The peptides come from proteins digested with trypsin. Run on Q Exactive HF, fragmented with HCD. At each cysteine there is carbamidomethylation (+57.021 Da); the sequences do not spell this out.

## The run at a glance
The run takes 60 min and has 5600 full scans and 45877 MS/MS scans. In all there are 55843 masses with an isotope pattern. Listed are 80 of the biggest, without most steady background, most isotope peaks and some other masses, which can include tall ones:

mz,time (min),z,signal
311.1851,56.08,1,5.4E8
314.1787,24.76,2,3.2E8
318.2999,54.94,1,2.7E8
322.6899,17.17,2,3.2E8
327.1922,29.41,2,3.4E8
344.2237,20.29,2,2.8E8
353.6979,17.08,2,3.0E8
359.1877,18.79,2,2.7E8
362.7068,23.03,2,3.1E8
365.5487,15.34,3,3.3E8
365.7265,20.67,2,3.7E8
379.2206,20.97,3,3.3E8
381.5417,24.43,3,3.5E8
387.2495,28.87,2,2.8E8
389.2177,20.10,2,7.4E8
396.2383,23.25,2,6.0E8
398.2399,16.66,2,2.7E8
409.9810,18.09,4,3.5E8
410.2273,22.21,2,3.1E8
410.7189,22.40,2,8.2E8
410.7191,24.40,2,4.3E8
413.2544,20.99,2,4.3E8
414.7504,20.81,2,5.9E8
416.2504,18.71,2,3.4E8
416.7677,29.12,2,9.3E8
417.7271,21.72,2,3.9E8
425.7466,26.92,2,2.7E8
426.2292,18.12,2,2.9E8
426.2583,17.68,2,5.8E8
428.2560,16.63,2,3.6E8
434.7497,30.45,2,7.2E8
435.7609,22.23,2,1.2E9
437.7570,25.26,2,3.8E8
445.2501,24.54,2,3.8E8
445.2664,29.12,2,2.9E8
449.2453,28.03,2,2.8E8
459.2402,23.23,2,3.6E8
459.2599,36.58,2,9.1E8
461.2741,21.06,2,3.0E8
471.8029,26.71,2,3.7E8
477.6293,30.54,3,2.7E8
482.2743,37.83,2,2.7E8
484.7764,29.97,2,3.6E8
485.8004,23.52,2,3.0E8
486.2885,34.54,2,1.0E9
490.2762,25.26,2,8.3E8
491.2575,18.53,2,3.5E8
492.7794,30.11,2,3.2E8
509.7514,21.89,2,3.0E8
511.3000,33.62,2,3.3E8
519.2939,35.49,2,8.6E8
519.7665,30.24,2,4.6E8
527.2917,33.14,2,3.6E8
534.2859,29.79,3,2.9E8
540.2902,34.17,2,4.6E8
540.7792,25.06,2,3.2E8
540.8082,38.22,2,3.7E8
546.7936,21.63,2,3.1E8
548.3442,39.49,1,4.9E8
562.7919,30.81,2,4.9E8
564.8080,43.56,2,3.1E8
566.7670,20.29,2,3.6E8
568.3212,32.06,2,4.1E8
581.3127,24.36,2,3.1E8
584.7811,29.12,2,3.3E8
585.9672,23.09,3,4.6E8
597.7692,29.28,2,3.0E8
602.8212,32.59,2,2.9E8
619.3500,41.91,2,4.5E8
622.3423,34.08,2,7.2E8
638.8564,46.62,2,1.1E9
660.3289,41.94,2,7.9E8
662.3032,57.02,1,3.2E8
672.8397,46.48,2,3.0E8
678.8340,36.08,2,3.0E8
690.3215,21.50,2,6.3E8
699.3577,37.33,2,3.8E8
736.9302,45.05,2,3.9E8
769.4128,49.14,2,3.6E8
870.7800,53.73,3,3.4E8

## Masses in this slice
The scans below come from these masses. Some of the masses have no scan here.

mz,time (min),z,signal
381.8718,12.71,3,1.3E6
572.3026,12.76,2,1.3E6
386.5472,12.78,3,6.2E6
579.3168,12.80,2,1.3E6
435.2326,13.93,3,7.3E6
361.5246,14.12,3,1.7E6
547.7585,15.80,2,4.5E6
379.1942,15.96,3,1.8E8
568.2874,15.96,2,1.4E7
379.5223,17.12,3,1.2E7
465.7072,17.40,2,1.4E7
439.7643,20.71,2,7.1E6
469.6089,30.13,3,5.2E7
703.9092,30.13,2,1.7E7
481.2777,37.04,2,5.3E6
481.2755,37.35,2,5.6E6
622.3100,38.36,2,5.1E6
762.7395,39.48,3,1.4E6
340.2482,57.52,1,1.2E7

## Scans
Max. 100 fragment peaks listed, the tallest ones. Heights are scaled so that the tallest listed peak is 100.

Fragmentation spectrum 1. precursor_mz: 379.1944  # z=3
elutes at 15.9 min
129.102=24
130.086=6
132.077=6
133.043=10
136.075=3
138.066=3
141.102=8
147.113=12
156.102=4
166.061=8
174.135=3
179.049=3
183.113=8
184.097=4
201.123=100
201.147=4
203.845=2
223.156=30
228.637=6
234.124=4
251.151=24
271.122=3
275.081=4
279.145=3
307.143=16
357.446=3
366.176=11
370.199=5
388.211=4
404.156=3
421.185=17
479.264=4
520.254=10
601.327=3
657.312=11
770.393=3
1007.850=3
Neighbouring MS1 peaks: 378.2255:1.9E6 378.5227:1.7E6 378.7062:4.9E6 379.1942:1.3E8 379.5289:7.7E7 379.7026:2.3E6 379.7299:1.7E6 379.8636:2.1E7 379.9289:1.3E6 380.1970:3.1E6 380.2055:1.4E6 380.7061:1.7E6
Annotation: y1 = 147.113 | y2 = 307.143 | y3 = 421.185 | y4 = 520.254 | y5 = 657.312 | y6 = 770.393 | b3 = 366.176 | b4 = 479.264 | y1-18 = 129.102 | y1-17 = 130.086 | y3-17 = 404.156 | a2 = 201.123 | internal-LH-28 = 223.156 | internal-LH = 251.151 | internal-NC = 275.081 | internal-HLH = 388.211 | immonium C(cam) = 133.043
Proposed sequence: DLHLHVNCK
Match probability: 0.99
Other contenders: none

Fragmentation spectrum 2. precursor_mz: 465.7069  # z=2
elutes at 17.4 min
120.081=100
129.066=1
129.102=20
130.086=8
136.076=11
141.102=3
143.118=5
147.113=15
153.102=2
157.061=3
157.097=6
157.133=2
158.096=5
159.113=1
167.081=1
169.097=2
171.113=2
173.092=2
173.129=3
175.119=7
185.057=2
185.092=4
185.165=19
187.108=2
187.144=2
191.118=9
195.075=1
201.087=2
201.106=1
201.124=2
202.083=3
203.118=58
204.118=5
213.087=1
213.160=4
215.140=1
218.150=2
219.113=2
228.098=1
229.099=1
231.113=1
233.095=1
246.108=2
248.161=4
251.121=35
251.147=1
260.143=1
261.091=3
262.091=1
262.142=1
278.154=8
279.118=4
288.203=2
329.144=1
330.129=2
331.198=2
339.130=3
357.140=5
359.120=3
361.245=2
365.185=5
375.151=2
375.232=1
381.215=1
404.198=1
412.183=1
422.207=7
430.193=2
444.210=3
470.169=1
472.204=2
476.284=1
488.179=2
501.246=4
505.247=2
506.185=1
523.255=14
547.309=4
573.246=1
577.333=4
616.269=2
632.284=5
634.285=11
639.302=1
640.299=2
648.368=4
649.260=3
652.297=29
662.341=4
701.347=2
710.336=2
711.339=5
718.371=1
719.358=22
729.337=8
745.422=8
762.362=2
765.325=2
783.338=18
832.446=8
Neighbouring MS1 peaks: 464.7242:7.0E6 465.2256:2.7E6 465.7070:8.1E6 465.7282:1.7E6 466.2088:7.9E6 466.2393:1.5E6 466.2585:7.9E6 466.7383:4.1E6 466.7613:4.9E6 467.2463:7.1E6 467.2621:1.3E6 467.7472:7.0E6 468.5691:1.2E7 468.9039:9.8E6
Annotation: y1 = 147.113 | y2 = 278.154 | y3 = 365.185 | y4 = 422.207 | y5 = 523.255 | y6 = 652.297 | y7 = 783.338 | b2 = 279.118 | y1-18 = 129.102 | y1-17 = 130.086 | y2-18 = 260.143 | y4-18 = 404.198 | y5-18 = 505.247 | y6-18 = 634.285 | y7-18 = 765.325 | a2 = 251.121 | internal-TGS-18 = 228.098 | internal-ME-28 = 233.095 | internal-TGS = 246.108 | internal-ME = 261.091 | internal-ETGS = 375.151 | immonium F = 120.081
Proposed sequence: FMETGSMK
Match probability: 0.99
Other contenders: none

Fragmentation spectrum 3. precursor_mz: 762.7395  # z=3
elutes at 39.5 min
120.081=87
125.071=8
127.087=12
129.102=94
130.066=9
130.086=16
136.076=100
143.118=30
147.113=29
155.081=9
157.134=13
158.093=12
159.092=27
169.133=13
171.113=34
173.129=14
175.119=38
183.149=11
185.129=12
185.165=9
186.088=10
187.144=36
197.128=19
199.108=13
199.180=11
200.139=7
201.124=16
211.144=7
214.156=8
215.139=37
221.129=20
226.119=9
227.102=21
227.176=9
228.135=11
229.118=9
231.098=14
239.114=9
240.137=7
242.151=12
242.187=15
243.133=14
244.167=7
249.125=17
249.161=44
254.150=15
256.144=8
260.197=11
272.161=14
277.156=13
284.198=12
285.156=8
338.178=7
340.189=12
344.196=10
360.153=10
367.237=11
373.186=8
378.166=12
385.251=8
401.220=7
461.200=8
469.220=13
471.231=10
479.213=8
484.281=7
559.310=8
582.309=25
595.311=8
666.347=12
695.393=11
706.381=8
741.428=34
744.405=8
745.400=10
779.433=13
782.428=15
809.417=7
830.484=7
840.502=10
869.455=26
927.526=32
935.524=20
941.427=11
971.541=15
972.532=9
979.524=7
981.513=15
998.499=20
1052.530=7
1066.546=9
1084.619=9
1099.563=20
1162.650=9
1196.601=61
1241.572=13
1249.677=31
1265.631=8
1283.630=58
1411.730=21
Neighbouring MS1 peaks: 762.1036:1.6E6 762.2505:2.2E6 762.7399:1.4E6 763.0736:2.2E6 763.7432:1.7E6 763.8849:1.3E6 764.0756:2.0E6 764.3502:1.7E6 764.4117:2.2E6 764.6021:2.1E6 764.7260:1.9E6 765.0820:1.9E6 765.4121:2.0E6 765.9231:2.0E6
Annotation: y1 = 175.119 | y2 = 338.178 | y3 = 469.220 | y4 = 582.309 | y5 = 695.393 | y6 = 782.428 | y7 = 869.455 | y8 = 998.499 | y9 = 1099.563 | y10 = 1196.601 | y11 = 1283.630 | y12 = 1411.730 | b2 = 171.113 | b3 = 284.198 | b4 = 385.251 | y1-17 = 158.093 | y11-18 = 1265.631 | b4-18 = 367.237 | b7-18 = 744.405 | a2 = 143.118 | internal-GLT-18 = 254.150 | internal-GLT = 272.161 | internal-FTE-18 = 360.153 | internal-FTE = 378.166 | internal-TFTE = 479.213 | immonium F = 120.081 | immonium Y = 136.076
Proposed sequence: LGLTFTEIKSPTESSILMYR
Match probability: 0.99
Other contenders: none
Apparently also in the isolation window: IYSGGLGVLAGDYLK (2+, m/z 763.42): y1 = 147.113 | y2 = 260.197 | b2 = 277.156 | y5 = 595.311 | y6 = 666.347 | y7 = 779.433 | y9 = 935.524 | y12 = 1162.650 | y13 = 1249.677

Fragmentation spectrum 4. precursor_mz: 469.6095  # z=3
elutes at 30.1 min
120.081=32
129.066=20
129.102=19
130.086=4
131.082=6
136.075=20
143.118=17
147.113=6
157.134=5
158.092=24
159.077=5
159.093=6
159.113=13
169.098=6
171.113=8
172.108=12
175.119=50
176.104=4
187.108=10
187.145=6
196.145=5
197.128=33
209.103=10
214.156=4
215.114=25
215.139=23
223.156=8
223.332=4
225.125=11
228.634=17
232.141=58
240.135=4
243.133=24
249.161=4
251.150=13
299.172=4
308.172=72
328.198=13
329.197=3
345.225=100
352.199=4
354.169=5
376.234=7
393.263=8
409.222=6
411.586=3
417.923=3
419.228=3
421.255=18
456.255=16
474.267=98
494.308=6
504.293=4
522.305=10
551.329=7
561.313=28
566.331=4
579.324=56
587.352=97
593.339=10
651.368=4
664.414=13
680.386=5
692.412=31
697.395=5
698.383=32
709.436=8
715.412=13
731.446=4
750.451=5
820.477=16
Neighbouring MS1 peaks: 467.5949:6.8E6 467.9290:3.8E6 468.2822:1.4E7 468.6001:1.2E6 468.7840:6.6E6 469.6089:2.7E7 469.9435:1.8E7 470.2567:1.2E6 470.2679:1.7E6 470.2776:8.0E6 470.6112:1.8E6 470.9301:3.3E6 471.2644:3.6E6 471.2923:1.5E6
Annotation: y1 = 175.119 | y2 = 232.141 | y3 = 345.225 | y4 = 474.267 | y5 = 587.352 | y6 = 715.412 | b2 = 171.113 | b3 = 308.172 | b4 = 421.255 | b5 = 522.305 | b6 = 579.324 | b7 = 692.412 | y1-17 = 158.092 | y2-17 = 215.114 | y3-17 = 328.198 | y4-18 = 456.255 | y4-18^2 = 228.634 | y6-18 = 697.395 | y6-17 = 698.383 | b5-18 = 504.293 | b6-18 = 561.313 | a2 = 143.118 | a4 = 393.263 | a5 = 494.308 | a6 = 551.329 | a7 = 664.414 | internal-TG-28 = 131.082 | internal-TG = 159.077 | internal-IT-28 = 187.145 | internal-IT-18 = 197.128 | internal-AH = 209.103 | internal-IT = 215.139 | internal-HI-28 = 223.156 | internal-LE-18 = 225.125 | internal-LE = 243.133 | internal-HI = 251.150 | internal-GLQ = 299.172 | internal-HIT = 352.199 | internal-HITG = 409.222
Proposed sequence: VAHITGLQLELGR
Match probability: 0.99
Other contenders: none

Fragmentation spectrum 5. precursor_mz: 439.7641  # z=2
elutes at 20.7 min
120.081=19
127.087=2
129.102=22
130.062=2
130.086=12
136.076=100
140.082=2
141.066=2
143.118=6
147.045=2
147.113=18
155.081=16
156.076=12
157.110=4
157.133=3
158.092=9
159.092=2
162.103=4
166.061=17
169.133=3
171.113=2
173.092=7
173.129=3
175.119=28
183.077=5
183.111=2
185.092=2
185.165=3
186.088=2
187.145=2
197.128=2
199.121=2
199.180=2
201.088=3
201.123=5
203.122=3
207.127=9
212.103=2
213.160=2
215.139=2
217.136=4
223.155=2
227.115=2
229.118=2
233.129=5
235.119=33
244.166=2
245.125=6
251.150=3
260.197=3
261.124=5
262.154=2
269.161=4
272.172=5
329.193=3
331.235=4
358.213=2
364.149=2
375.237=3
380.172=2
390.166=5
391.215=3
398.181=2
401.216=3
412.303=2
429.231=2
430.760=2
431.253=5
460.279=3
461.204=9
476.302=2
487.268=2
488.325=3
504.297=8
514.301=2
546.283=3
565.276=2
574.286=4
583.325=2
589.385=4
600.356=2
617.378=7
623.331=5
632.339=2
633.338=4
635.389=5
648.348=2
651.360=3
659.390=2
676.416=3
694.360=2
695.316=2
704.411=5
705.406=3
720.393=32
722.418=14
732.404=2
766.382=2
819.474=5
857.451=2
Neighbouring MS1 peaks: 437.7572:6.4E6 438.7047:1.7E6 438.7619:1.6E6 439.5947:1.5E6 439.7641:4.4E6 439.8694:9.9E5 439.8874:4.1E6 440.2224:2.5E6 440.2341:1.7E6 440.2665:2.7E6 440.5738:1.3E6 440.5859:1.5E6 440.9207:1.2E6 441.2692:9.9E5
Annotation: y1 = 175.119 | y2 = 262.154 | y3 = 375.237 | y4 = 488.325 | y5 = 635.389 | y6 = 722.418 | b3 = 391.215 | b4 = 504.297 | b5 = 617.378 | b6 = 704.411 | y1-18 = 157.110 | y1-17 = 158.092 | y2-17 = 245.125 | y3-17 = 358.213 | y6-17 = 705.406 | b2-17 = 227.115 | b4-17 = 487.268 | b5-17 = 600.356 | a4 = 476.302 | a5 = 589.385 | a6 = 676.416 | p-18^2 = 430.760 | p-17^2 = 431.253 | immonium F = 120.081
Proposed sequence: RSFLLSR
Match probability: 0.99
Other contenders: none
Apparently also in the isolation window: EAYPHPYEALK (3+, m/z 439.89): y1 = 147.113 | b2 = 201.088 | y2 = 260.197 | y3 = 331.235 | b3 = 364.149 | y4 = 460.279 | b4 = 461.204 | b6 = 695.316 | y6 = 720.393 | y7 = 857.451

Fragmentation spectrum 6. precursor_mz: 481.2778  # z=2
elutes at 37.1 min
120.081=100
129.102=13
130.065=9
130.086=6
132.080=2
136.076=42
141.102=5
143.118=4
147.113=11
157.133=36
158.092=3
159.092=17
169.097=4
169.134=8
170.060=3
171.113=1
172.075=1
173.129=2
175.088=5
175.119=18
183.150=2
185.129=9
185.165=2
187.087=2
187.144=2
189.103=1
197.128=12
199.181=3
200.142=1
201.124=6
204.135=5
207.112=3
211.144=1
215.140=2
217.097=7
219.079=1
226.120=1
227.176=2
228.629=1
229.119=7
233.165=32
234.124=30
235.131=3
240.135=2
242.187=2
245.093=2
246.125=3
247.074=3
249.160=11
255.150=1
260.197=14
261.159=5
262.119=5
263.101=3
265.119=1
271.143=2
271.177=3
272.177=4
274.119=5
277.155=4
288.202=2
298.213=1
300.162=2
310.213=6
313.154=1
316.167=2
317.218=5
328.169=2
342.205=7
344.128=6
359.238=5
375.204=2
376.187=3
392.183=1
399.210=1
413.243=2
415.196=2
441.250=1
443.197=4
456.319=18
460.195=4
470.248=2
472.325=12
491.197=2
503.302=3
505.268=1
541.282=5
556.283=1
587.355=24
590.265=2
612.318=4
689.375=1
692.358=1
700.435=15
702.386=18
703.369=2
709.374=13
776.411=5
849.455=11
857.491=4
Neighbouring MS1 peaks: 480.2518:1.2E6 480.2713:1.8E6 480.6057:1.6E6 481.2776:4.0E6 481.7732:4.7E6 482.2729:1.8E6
Annotation: y1 = 175.119 | y2 = 288.202 | y3 = 359.238 | y4 = 472.325 | y5 = 587.355 | y6 = 700.435 | b2 = 262.119 | b3 = 375.204 | y1-17 = 158.092 | y2-17 = 271.177 | y6-17^2 = 342.205 | b2-17 = 245.093 | a2 = 234.124 | internal-IAI = 298.213 | internal-FLD = 376.187 | immonium F = 120.081
Proposed sequence: NFLDIAIR
Match probability: 0.99
Other contenders: none
Apparently also in the isolation window: YLLDLLPAAASHR (3+, m/z 480.61): b2 = 277.155 | y3 = 399.210 | y4 = 470.248 | b4 = 505.268 | y5 = 541.282 | y6 = 612.318 | y7 = 709.374

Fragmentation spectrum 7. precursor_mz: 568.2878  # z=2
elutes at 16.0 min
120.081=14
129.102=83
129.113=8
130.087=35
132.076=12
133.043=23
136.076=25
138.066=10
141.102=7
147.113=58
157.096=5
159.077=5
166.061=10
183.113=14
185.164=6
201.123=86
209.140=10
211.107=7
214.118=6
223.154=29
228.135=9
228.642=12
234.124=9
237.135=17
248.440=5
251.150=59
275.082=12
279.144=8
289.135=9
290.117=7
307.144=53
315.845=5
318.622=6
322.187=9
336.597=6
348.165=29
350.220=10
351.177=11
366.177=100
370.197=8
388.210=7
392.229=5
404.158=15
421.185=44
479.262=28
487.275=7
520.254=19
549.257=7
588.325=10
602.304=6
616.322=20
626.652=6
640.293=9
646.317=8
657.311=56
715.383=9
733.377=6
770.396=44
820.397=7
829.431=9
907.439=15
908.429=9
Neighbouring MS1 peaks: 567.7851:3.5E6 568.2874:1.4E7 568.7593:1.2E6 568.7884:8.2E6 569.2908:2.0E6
The same neutral mass as scan 1, in a different charge state and at about the same time. Recurring here: that scan's b3, b4, y1, y2, y3, y4, y5 and y6.
Annotation: y1 = 147.113 | y2 = 307.144 | y3 = 421.185 | y4 = 520.254 | y5 = 657.311 | y6 = 770.396 | b3 = 366.177 | b4 = 479.262 | b5 = 616.322 | b6 = 715.383 | b7 = 829.431 | y1-18 = 129.102 | y1-17 = 130.087 | y2-18 = 289.135 | y2-17 = 290.117 | y3-17 = 404.158 | y5-17 = 640.293 | b2-18 = 211.107 | b3-18 = 348.165 | a2 = 201.123 | a5 = 588.325 | internal-HV-28 = 209.140 | internal-VN = 214.118 | internal-LH-28 = 223.154 | internal-HV = 237.135 | internal-LH = 251.150 | internal-NC = 275.082 | internal-LHV = 350.220 | internal-HVN = 351.177 | internal-HLH = 388.210 | internal-HLHV = 487.275 | immonium C(cam) = 133.043
Proposed sequence: DLHLHVNCK
Match probability: 0.99
Other contenders: none

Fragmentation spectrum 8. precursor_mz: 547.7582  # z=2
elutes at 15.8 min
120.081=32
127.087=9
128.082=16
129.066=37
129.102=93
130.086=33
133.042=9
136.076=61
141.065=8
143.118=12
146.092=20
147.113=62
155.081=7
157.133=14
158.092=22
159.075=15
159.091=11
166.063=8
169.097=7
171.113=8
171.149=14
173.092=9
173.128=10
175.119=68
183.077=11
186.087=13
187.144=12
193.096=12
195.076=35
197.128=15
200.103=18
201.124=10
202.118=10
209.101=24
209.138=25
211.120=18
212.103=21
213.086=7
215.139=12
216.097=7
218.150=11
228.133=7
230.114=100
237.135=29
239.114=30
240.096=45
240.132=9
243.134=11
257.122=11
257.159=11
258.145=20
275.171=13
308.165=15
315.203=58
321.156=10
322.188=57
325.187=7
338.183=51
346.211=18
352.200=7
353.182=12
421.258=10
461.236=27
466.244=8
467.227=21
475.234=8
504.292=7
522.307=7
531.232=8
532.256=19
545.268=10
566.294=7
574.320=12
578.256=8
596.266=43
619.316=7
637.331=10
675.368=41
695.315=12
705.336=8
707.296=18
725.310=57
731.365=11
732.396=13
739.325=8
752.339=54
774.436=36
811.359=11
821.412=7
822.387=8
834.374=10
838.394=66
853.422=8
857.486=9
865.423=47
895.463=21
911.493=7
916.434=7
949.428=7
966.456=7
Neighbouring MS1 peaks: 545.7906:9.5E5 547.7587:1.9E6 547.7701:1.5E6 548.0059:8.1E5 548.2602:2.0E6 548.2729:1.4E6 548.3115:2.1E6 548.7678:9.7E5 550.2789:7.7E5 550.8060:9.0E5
Annotation: y1 = 175.119 | y2 = 338.183 | y3 = 467.227 | y4 = 596.266 | y5 = 725.310 | y6 = 838.394 | y7 = 966.456 | b2 = 257.122 | y1-17 = 158.092 | y2-17 = 321.156 | y4-18 = 578.256 | y5-18 = 707.296 | y7-17 = 949.428 | b2-18 = 239.114 | b2-17 = 240.096 | b3-18 = 352.200 | b3-17 = 353.182 | b6-18 = 739.325 | immonium Y = 136.076
Proposed sequence: QQLEEEYR
Match probability: 0.99
Other contenders: none
Apparently also in the isolation window: TQIGYGCPAK (2+, m/z 547.77): y1 = 147.113 | y2 = 218.150 | b2 = 230.114 | y3 = 315.203 | y4 = 475.234 | y5 = 532.256 | y6 = 695.315 | y7 = 752.339 | y8 = 865.423

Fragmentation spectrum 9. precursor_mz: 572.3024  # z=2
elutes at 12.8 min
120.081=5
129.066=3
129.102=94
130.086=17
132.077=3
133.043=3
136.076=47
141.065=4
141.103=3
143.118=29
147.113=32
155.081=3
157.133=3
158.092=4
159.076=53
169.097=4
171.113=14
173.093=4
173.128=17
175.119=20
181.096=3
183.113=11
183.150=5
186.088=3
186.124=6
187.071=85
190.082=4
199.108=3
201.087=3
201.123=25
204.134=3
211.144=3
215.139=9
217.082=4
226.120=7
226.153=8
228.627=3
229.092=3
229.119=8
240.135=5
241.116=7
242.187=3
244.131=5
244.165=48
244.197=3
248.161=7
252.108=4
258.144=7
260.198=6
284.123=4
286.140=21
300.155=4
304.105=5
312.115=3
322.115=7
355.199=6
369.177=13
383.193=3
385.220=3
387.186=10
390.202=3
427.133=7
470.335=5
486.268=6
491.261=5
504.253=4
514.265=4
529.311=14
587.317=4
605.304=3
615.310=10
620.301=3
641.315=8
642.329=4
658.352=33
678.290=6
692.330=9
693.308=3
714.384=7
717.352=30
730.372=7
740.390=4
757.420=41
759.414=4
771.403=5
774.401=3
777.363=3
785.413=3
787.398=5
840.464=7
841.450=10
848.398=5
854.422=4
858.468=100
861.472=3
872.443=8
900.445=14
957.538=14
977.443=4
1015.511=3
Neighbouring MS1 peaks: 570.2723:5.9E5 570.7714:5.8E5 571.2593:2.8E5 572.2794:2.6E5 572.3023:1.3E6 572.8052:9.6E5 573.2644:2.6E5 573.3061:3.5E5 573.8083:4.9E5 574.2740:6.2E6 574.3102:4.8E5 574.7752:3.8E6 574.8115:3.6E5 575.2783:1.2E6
Annotation: y1 = 147.113 | y2 = 244.165 | y4 = 529.311 | y5 = 658.352 | y6 = 757.420 | y7 = 858.468 | y8 = 957.538 | b2 = 187.071 | b3 = 286.140 | b4 = 387.186 | b7 = 771.403 | b8 = 900.445 | y1-18 = 129.102 | y1-17 = 130.086 | y2-18 = 226.153 | y3-18 = 355.199 | y6-17 = 740.390 | y7-18 = 840.464 | b4-18 = 369.177 | a2 = 159.076 | a3 = 258.144 | a8 = 872.443 | internal-AV-28 = 143.118 | internal-AV = 171.113 | internal-VT-28 = 173.128 | internal-VT-18 = 183.113 | internal-VT = 201.123 | internal-VE = 229.119 | internal-VER = 385.220 | internal-TVER = 486.268 | internal-VERE = 514.265
Proposed sequence: DAVTVEREPK
Match probability: 0.99
Other contenders: none

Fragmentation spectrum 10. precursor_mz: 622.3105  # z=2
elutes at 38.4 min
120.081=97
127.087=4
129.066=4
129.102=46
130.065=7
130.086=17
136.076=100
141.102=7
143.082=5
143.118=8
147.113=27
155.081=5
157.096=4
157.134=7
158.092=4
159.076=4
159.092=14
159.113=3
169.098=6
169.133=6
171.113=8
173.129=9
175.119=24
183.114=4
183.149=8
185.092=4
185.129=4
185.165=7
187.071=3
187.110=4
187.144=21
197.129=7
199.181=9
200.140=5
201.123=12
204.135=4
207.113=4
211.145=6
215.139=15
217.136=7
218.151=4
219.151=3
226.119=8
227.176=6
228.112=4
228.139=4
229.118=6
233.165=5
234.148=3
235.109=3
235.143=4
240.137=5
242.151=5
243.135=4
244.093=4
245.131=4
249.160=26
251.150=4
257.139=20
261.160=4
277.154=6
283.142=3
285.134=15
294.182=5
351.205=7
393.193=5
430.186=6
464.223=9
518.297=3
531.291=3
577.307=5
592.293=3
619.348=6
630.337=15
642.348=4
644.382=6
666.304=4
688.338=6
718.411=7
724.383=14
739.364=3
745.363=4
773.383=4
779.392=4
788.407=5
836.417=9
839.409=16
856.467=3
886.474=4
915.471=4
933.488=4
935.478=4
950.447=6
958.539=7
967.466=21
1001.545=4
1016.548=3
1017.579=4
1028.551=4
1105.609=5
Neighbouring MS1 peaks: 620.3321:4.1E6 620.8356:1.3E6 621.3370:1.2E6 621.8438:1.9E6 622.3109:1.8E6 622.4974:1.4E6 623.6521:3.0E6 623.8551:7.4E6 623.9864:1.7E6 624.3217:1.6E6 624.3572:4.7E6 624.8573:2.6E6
Annotation: y1 = 175.119 | y3 = 393.193 | y4 = 464.223 | y5 = 577.307 | y6 = 724.383 | y7 = 839.409 | y8 = 967.466 | b2 = 277.154 | y1-17 = 158.092 | y8-17 = 950.447 | a2 = 249.160 | immonium F = 120.081 | immonium Y = 136.076
Proposed sequence: YLQDFLASMR
Match probability: 0.99
Other contenders: none

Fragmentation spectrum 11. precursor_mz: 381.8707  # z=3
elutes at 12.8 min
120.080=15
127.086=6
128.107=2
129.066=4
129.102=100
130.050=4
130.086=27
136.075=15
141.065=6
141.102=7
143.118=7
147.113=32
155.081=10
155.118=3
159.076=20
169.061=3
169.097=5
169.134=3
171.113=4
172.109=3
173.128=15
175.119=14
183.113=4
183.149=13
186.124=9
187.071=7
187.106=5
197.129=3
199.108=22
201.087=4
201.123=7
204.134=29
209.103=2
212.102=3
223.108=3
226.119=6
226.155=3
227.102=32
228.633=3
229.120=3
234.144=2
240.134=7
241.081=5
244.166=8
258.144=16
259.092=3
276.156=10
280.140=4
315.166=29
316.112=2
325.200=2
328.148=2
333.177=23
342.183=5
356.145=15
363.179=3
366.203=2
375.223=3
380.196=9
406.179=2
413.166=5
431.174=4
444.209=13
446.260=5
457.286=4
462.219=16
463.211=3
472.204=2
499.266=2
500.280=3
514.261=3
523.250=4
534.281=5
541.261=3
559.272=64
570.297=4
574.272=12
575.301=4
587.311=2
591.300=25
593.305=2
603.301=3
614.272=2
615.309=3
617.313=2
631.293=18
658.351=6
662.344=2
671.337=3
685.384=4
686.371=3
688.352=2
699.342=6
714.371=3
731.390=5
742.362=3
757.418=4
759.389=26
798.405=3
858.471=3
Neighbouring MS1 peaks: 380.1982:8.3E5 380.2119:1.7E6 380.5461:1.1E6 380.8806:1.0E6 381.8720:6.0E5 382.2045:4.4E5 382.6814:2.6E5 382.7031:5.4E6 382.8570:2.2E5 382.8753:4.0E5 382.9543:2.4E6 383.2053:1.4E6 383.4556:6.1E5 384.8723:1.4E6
Same neutral mass as scan 9, at another charge and at about the same time. Shared peaks include that scan's b2, y1, y2, y5, y6 and y7.
Annotation: y1 = 147.113 | y2 = 244.166 | y3^2 = 187.106 | y5 = 658.351 | y6 = 757.418 | y7 = 858.471 | b2 = 187.071 | y1-18 = 129.102 | y1-17 = 130.086 | y2-18 = 226.155 | b2-18 = 169.061 | a2 = 159.076 | a3 = 258.144
Proposed sequence: DAVTVEREPK
Match probability: 0.90
Other contenders: none
Apparently also in the isolation window: KGPNHGPAPIPEEGK (4+, m/z 382.70): b2 = 186.124 | y2 = 204.134 | y3 = 333.177 | y4 = 462.219 | b5 = 534.281 | y5 = 559.272 | b6 = 591.300 | b7 = 688.352 | b8 = 759.389

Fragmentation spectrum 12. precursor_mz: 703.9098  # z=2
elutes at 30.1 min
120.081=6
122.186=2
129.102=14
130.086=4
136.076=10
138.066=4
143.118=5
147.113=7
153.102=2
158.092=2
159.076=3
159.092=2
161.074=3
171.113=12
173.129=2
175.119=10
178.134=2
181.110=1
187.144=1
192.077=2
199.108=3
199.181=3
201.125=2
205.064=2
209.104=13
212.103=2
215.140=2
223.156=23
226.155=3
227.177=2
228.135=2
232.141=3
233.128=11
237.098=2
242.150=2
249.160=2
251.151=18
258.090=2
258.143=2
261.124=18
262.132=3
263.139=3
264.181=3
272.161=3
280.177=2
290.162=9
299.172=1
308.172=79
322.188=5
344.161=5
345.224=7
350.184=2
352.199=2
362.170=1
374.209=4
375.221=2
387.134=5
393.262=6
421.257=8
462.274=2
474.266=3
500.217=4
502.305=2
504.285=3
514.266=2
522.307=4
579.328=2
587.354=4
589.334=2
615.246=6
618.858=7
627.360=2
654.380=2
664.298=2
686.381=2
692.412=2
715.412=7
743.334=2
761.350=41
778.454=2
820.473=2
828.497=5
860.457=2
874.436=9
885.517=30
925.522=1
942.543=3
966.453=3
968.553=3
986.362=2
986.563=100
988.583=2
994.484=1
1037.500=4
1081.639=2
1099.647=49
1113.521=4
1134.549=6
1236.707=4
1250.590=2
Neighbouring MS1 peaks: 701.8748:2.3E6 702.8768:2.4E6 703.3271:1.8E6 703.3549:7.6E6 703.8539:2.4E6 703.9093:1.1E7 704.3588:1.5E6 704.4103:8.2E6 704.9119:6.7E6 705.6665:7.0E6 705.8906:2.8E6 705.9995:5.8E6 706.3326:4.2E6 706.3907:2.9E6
The same neutral mass as scan 4, in a different charge state and at about the same time. The peaks in common include scan 4's b6, b7, y1, y2, y3, y4, y5 and y6.
Annotation: y1 = 175.119 | y2 = 232.141 | y3 = 345.224 | y4 = 474.266 | y5 = 587.354 | y6 = 715.412 | y7 = 828.497 | y8 = 885.517 | y9 = 986.563 | y10 = 1099.647 | y11 = 1236.707 | y11^2 = 618.858 | y12^2 = 654.380 | b2 = 171.113 | b3 = 308.172 | b4 = 421.257 | b5 = 522.307 | b6 = 579.328 | b7 = 692.412 | b8 = 820.473 | y1-17 = 158.092 | y9-18 = 968.553 | y10-18 = 1081.639 | b2-18 = 153.102 | a2 = 143.118 | a3 = 280.177 | a4 = 393.262 | internal-TG = 159.076 | internal-AH-28 = 181.110 | internal-IT-28 = 187.144 | internal-AH = 209.104 | internal-IT = 215.140 | internal-HI-28 = 223.156 | internal-LQ = 242.150 | internal-HI = 251.151 | internal-ITG = 272.161 | internal-GLQ = 299.172 | internal-AHI = 322.188 | internal-HIT = 352.199
Proposed sequence: VAHITGLQLELGR
Match probability: 0.99
Other contenders: none

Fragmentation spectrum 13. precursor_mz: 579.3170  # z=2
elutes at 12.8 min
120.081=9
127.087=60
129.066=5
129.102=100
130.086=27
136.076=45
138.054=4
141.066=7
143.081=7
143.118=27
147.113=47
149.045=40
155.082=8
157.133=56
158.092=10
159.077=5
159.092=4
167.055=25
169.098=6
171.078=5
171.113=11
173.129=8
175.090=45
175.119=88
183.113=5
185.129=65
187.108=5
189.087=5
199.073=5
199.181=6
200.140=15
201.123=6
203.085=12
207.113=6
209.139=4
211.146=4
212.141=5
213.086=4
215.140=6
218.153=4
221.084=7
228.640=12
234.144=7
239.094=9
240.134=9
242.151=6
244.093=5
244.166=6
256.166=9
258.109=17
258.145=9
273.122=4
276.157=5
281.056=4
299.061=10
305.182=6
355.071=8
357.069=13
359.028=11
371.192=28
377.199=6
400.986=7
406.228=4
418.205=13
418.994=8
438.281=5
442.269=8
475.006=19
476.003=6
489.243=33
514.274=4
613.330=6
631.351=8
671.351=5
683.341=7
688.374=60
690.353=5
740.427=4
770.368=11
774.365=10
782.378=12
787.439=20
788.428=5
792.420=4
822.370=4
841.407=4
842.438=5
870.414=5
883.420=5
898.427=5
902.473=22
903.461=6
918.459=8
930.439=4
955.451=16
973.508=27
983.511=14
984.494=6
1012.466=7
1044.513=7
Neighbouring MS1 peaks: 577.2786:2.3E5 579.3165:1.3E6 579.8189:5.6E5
Annotation: y1 = 175.119 | y4 = 418.205 | y5 = 489.243 | y6 = 631.351 | y7 = 688.374 | y8 = 787.439 | y9 = 902.473 | y10 = 973.508 | b2 = 185.129 | b3 = 256.166 | b4 = 371.192 | b8 = 740.427 | b11 = 983.511 | y1-17 = 158.092 | y2-17 = 273.122 | y7-17 = 671.351 | a2 = 157.133 | internal-GAD = 244.093 | internal-AAD = 258.109
Proposed sequence: LAADVGK(me)AGADR
Match probability: 0.90
Other contenders: none

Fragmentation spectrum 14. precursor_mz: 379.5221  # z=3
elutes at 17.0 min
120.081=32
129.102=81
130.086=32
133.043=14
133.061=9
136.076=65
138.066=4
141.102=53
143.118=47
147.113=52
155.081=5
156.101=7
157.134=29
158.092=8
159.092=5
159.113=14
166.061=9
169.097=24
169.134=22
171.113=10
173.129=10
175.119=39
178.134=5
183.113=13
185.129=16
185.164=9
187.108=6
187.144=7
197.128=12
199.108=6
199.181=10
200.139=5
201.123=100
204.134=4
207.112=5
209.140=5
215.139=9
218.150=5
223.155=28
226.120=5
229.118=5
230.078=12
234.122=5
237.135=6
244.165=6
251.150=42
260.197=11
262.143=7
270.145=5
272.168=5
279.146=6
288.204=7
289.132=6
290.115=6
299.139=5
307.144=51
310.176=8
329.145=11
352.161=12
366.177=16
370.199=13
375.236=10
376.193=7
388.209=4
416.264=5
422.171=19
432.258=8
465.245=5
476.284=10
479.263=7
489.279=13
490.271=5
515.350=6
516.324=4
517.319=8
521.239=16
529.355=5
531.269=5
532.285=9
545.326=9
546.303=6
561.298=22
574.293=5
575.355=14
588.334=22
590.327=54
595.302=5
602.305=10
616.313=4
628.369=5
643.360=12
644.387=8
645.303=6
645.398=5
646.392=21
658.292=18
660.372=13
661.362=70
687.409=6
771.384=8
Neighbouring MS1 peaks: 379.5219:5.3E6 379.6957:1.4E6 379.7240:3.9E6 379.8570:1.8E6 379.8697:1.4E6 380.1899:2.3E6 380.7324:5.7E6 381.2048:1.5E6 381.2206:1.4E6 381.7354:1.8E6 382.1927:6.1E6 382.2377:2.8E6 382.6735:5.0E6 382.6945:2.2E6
Compared with scan 1, the neutral mass is about 0.98 Da heavier. Shared peaks include that scan's b3, b4, y1 and y2. Shifted by that mass: that scan's y3 to 422.171, y4 to 521.239, y5 to 658.292, y6 to 771.384.
Annotation: y1 = 147.113 | y2 = 307.144 | y3 = 422.171 | y4 = 521.239 | y5 = 658.292 | y6 = 771.384 | b2 = 229.118 | b3 = 366.177 | b4 = 479.263 | y1-18 = 129.102 | y1-17 = 130.086 | y2-18 = 289.132 | y2-17 = 290.115 | a2 = 201.123 | internal-HVN(deam) = 352.161 | internal-HLH = 388.209 | internal-LHVN(deam) = 465.245 | immonium C(cam) = 133.043
Proposed sequence: DLHLHVN(deam)CK
Match probability: 0.99
Other contenders: none

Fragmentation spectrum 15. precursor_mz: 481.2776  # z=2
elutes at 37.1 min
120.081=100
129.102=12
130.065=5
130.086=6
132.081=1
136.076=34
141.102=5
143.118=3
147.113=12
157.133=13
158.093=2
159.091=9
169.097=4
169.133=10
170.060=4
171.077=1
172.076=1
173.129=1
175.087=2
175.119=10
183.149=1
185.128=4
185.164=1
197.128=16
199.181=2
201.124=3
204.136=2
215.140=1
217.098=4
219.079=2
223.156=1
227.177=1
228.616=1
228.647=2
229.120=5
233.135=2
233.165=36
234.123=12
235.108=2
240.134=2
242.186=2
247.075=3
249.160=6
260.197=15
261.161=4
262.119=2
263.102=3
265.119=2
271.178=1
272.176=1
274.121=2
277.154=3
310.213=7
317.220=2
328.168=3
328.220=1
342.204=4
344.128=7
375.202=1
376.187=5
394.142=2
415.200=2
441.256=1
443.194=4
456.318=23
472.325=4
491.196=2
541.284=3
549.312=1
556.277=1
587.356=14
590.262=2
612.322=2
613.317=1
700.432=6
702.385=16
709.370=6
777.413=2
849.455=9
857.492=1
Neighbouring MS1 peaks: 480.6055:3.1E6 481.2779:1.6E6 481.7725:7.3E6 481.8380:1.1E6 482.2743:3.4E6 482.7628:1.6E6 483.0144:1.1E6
Same precursor as scan 6 and at about the same time. The peaks in common include that scan's b2, b3, y1, y4, y5 and y6.
Annotation: y1 = 175.119 | y4 = 472.325 | y5 = 587.356 | y6 = 700.432 | b2 = 262.119 | b3 = 375.202 | y1-17 = 158.093 | y2-17 = 271.178 | y6-17^2 = 342.204 | a2 = 234.123 | internal-FLD = 376.187 | immonium F = 120.081
Proposed sequence: NFLDIAIR
Match probability: 0.90
Other contenders: none

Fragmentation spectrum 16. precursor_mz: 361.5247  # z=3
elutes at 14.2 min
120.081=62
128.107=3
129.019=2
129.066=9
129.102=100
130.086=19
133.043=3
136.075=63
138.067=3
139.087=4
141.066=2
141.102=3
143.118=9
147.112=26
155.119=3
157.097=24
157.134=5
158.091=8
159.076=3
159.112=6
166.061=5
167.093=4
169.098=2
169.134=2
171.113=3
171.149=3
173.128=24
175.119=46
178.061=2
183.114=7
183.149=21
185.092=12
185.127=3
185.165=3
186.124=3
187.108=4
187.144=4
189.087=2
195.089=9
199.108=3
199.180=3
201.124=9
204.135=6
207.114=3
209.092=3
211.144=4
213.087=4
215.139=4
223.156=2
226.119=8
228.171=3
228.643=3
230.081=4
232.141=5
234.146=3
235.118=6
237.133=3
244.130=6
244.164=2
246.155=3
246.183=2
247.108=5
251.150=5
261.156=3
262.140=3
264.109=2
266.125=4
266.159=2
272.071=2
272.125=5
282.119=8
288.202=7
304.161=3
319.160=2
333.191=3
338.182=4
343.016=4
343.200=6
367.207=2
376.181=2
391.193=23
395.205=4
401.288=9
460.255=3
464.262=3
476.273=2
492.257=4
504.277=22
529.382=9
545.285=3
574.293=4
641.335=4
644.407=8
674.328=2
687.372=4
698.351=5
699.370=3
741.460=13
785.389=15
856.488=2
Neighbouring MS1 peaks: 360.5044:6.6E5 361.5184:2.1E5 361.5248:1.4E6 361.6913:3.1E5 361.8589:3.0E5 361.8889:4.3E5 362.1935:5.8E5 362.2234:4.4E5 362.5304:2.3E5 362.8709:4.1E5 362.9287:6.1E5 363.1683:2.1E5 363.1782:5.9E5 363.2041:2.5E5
Annotation: y1 = 175.119 | y2 = 304.161 | y3 = 391.193 | y4 = 504.277 | y5 = 641.335 | y6 = 698.351 | y7 = 785.389 | b2 = 185.092 | y1-17 = 158.091 | y4-17^2 = 244.130 | a2 = 157.097 | internal-SGH-18 = 264.109 | internal-SGH = 282.119 | internal-HIS = 338.182 | internal-ISGH = 395.205 | internal-PISGH = 492.257
Proposed sequence: SPISGHISER
Match probability: 0.99
Other contenders: none

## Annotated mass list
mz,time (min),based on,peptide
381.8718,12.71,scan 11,DAVTVEREPK
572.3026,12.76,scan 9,DAVTVEREPK
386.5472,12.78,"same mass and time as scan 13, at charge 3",LAADVGK(me)AGADR
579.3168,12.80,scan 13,LAADVGK(me)AGADR
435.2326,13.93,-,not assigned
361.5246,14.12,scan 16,SPISGHISER
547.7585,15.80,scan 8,QQLEEEYR
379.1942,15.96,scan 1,DLHLHVNCK
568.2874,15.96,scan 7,DLHLHVNCK
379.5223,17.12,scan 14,DLHLHVN(deam)CK
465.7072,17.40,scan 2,FMETGSMK
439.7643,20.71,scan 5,RSFLLSR
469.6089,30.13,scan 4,VAHITGLQLELGR
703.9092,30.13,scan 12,VAHITGLQLELGR
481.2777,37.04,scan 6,NFLDIAIR
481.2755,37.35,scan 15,NFLDIAIR
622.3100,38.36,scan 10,YLQDFLASMR
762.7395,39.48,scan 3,LGLTFTEIKSPTESSILMYR
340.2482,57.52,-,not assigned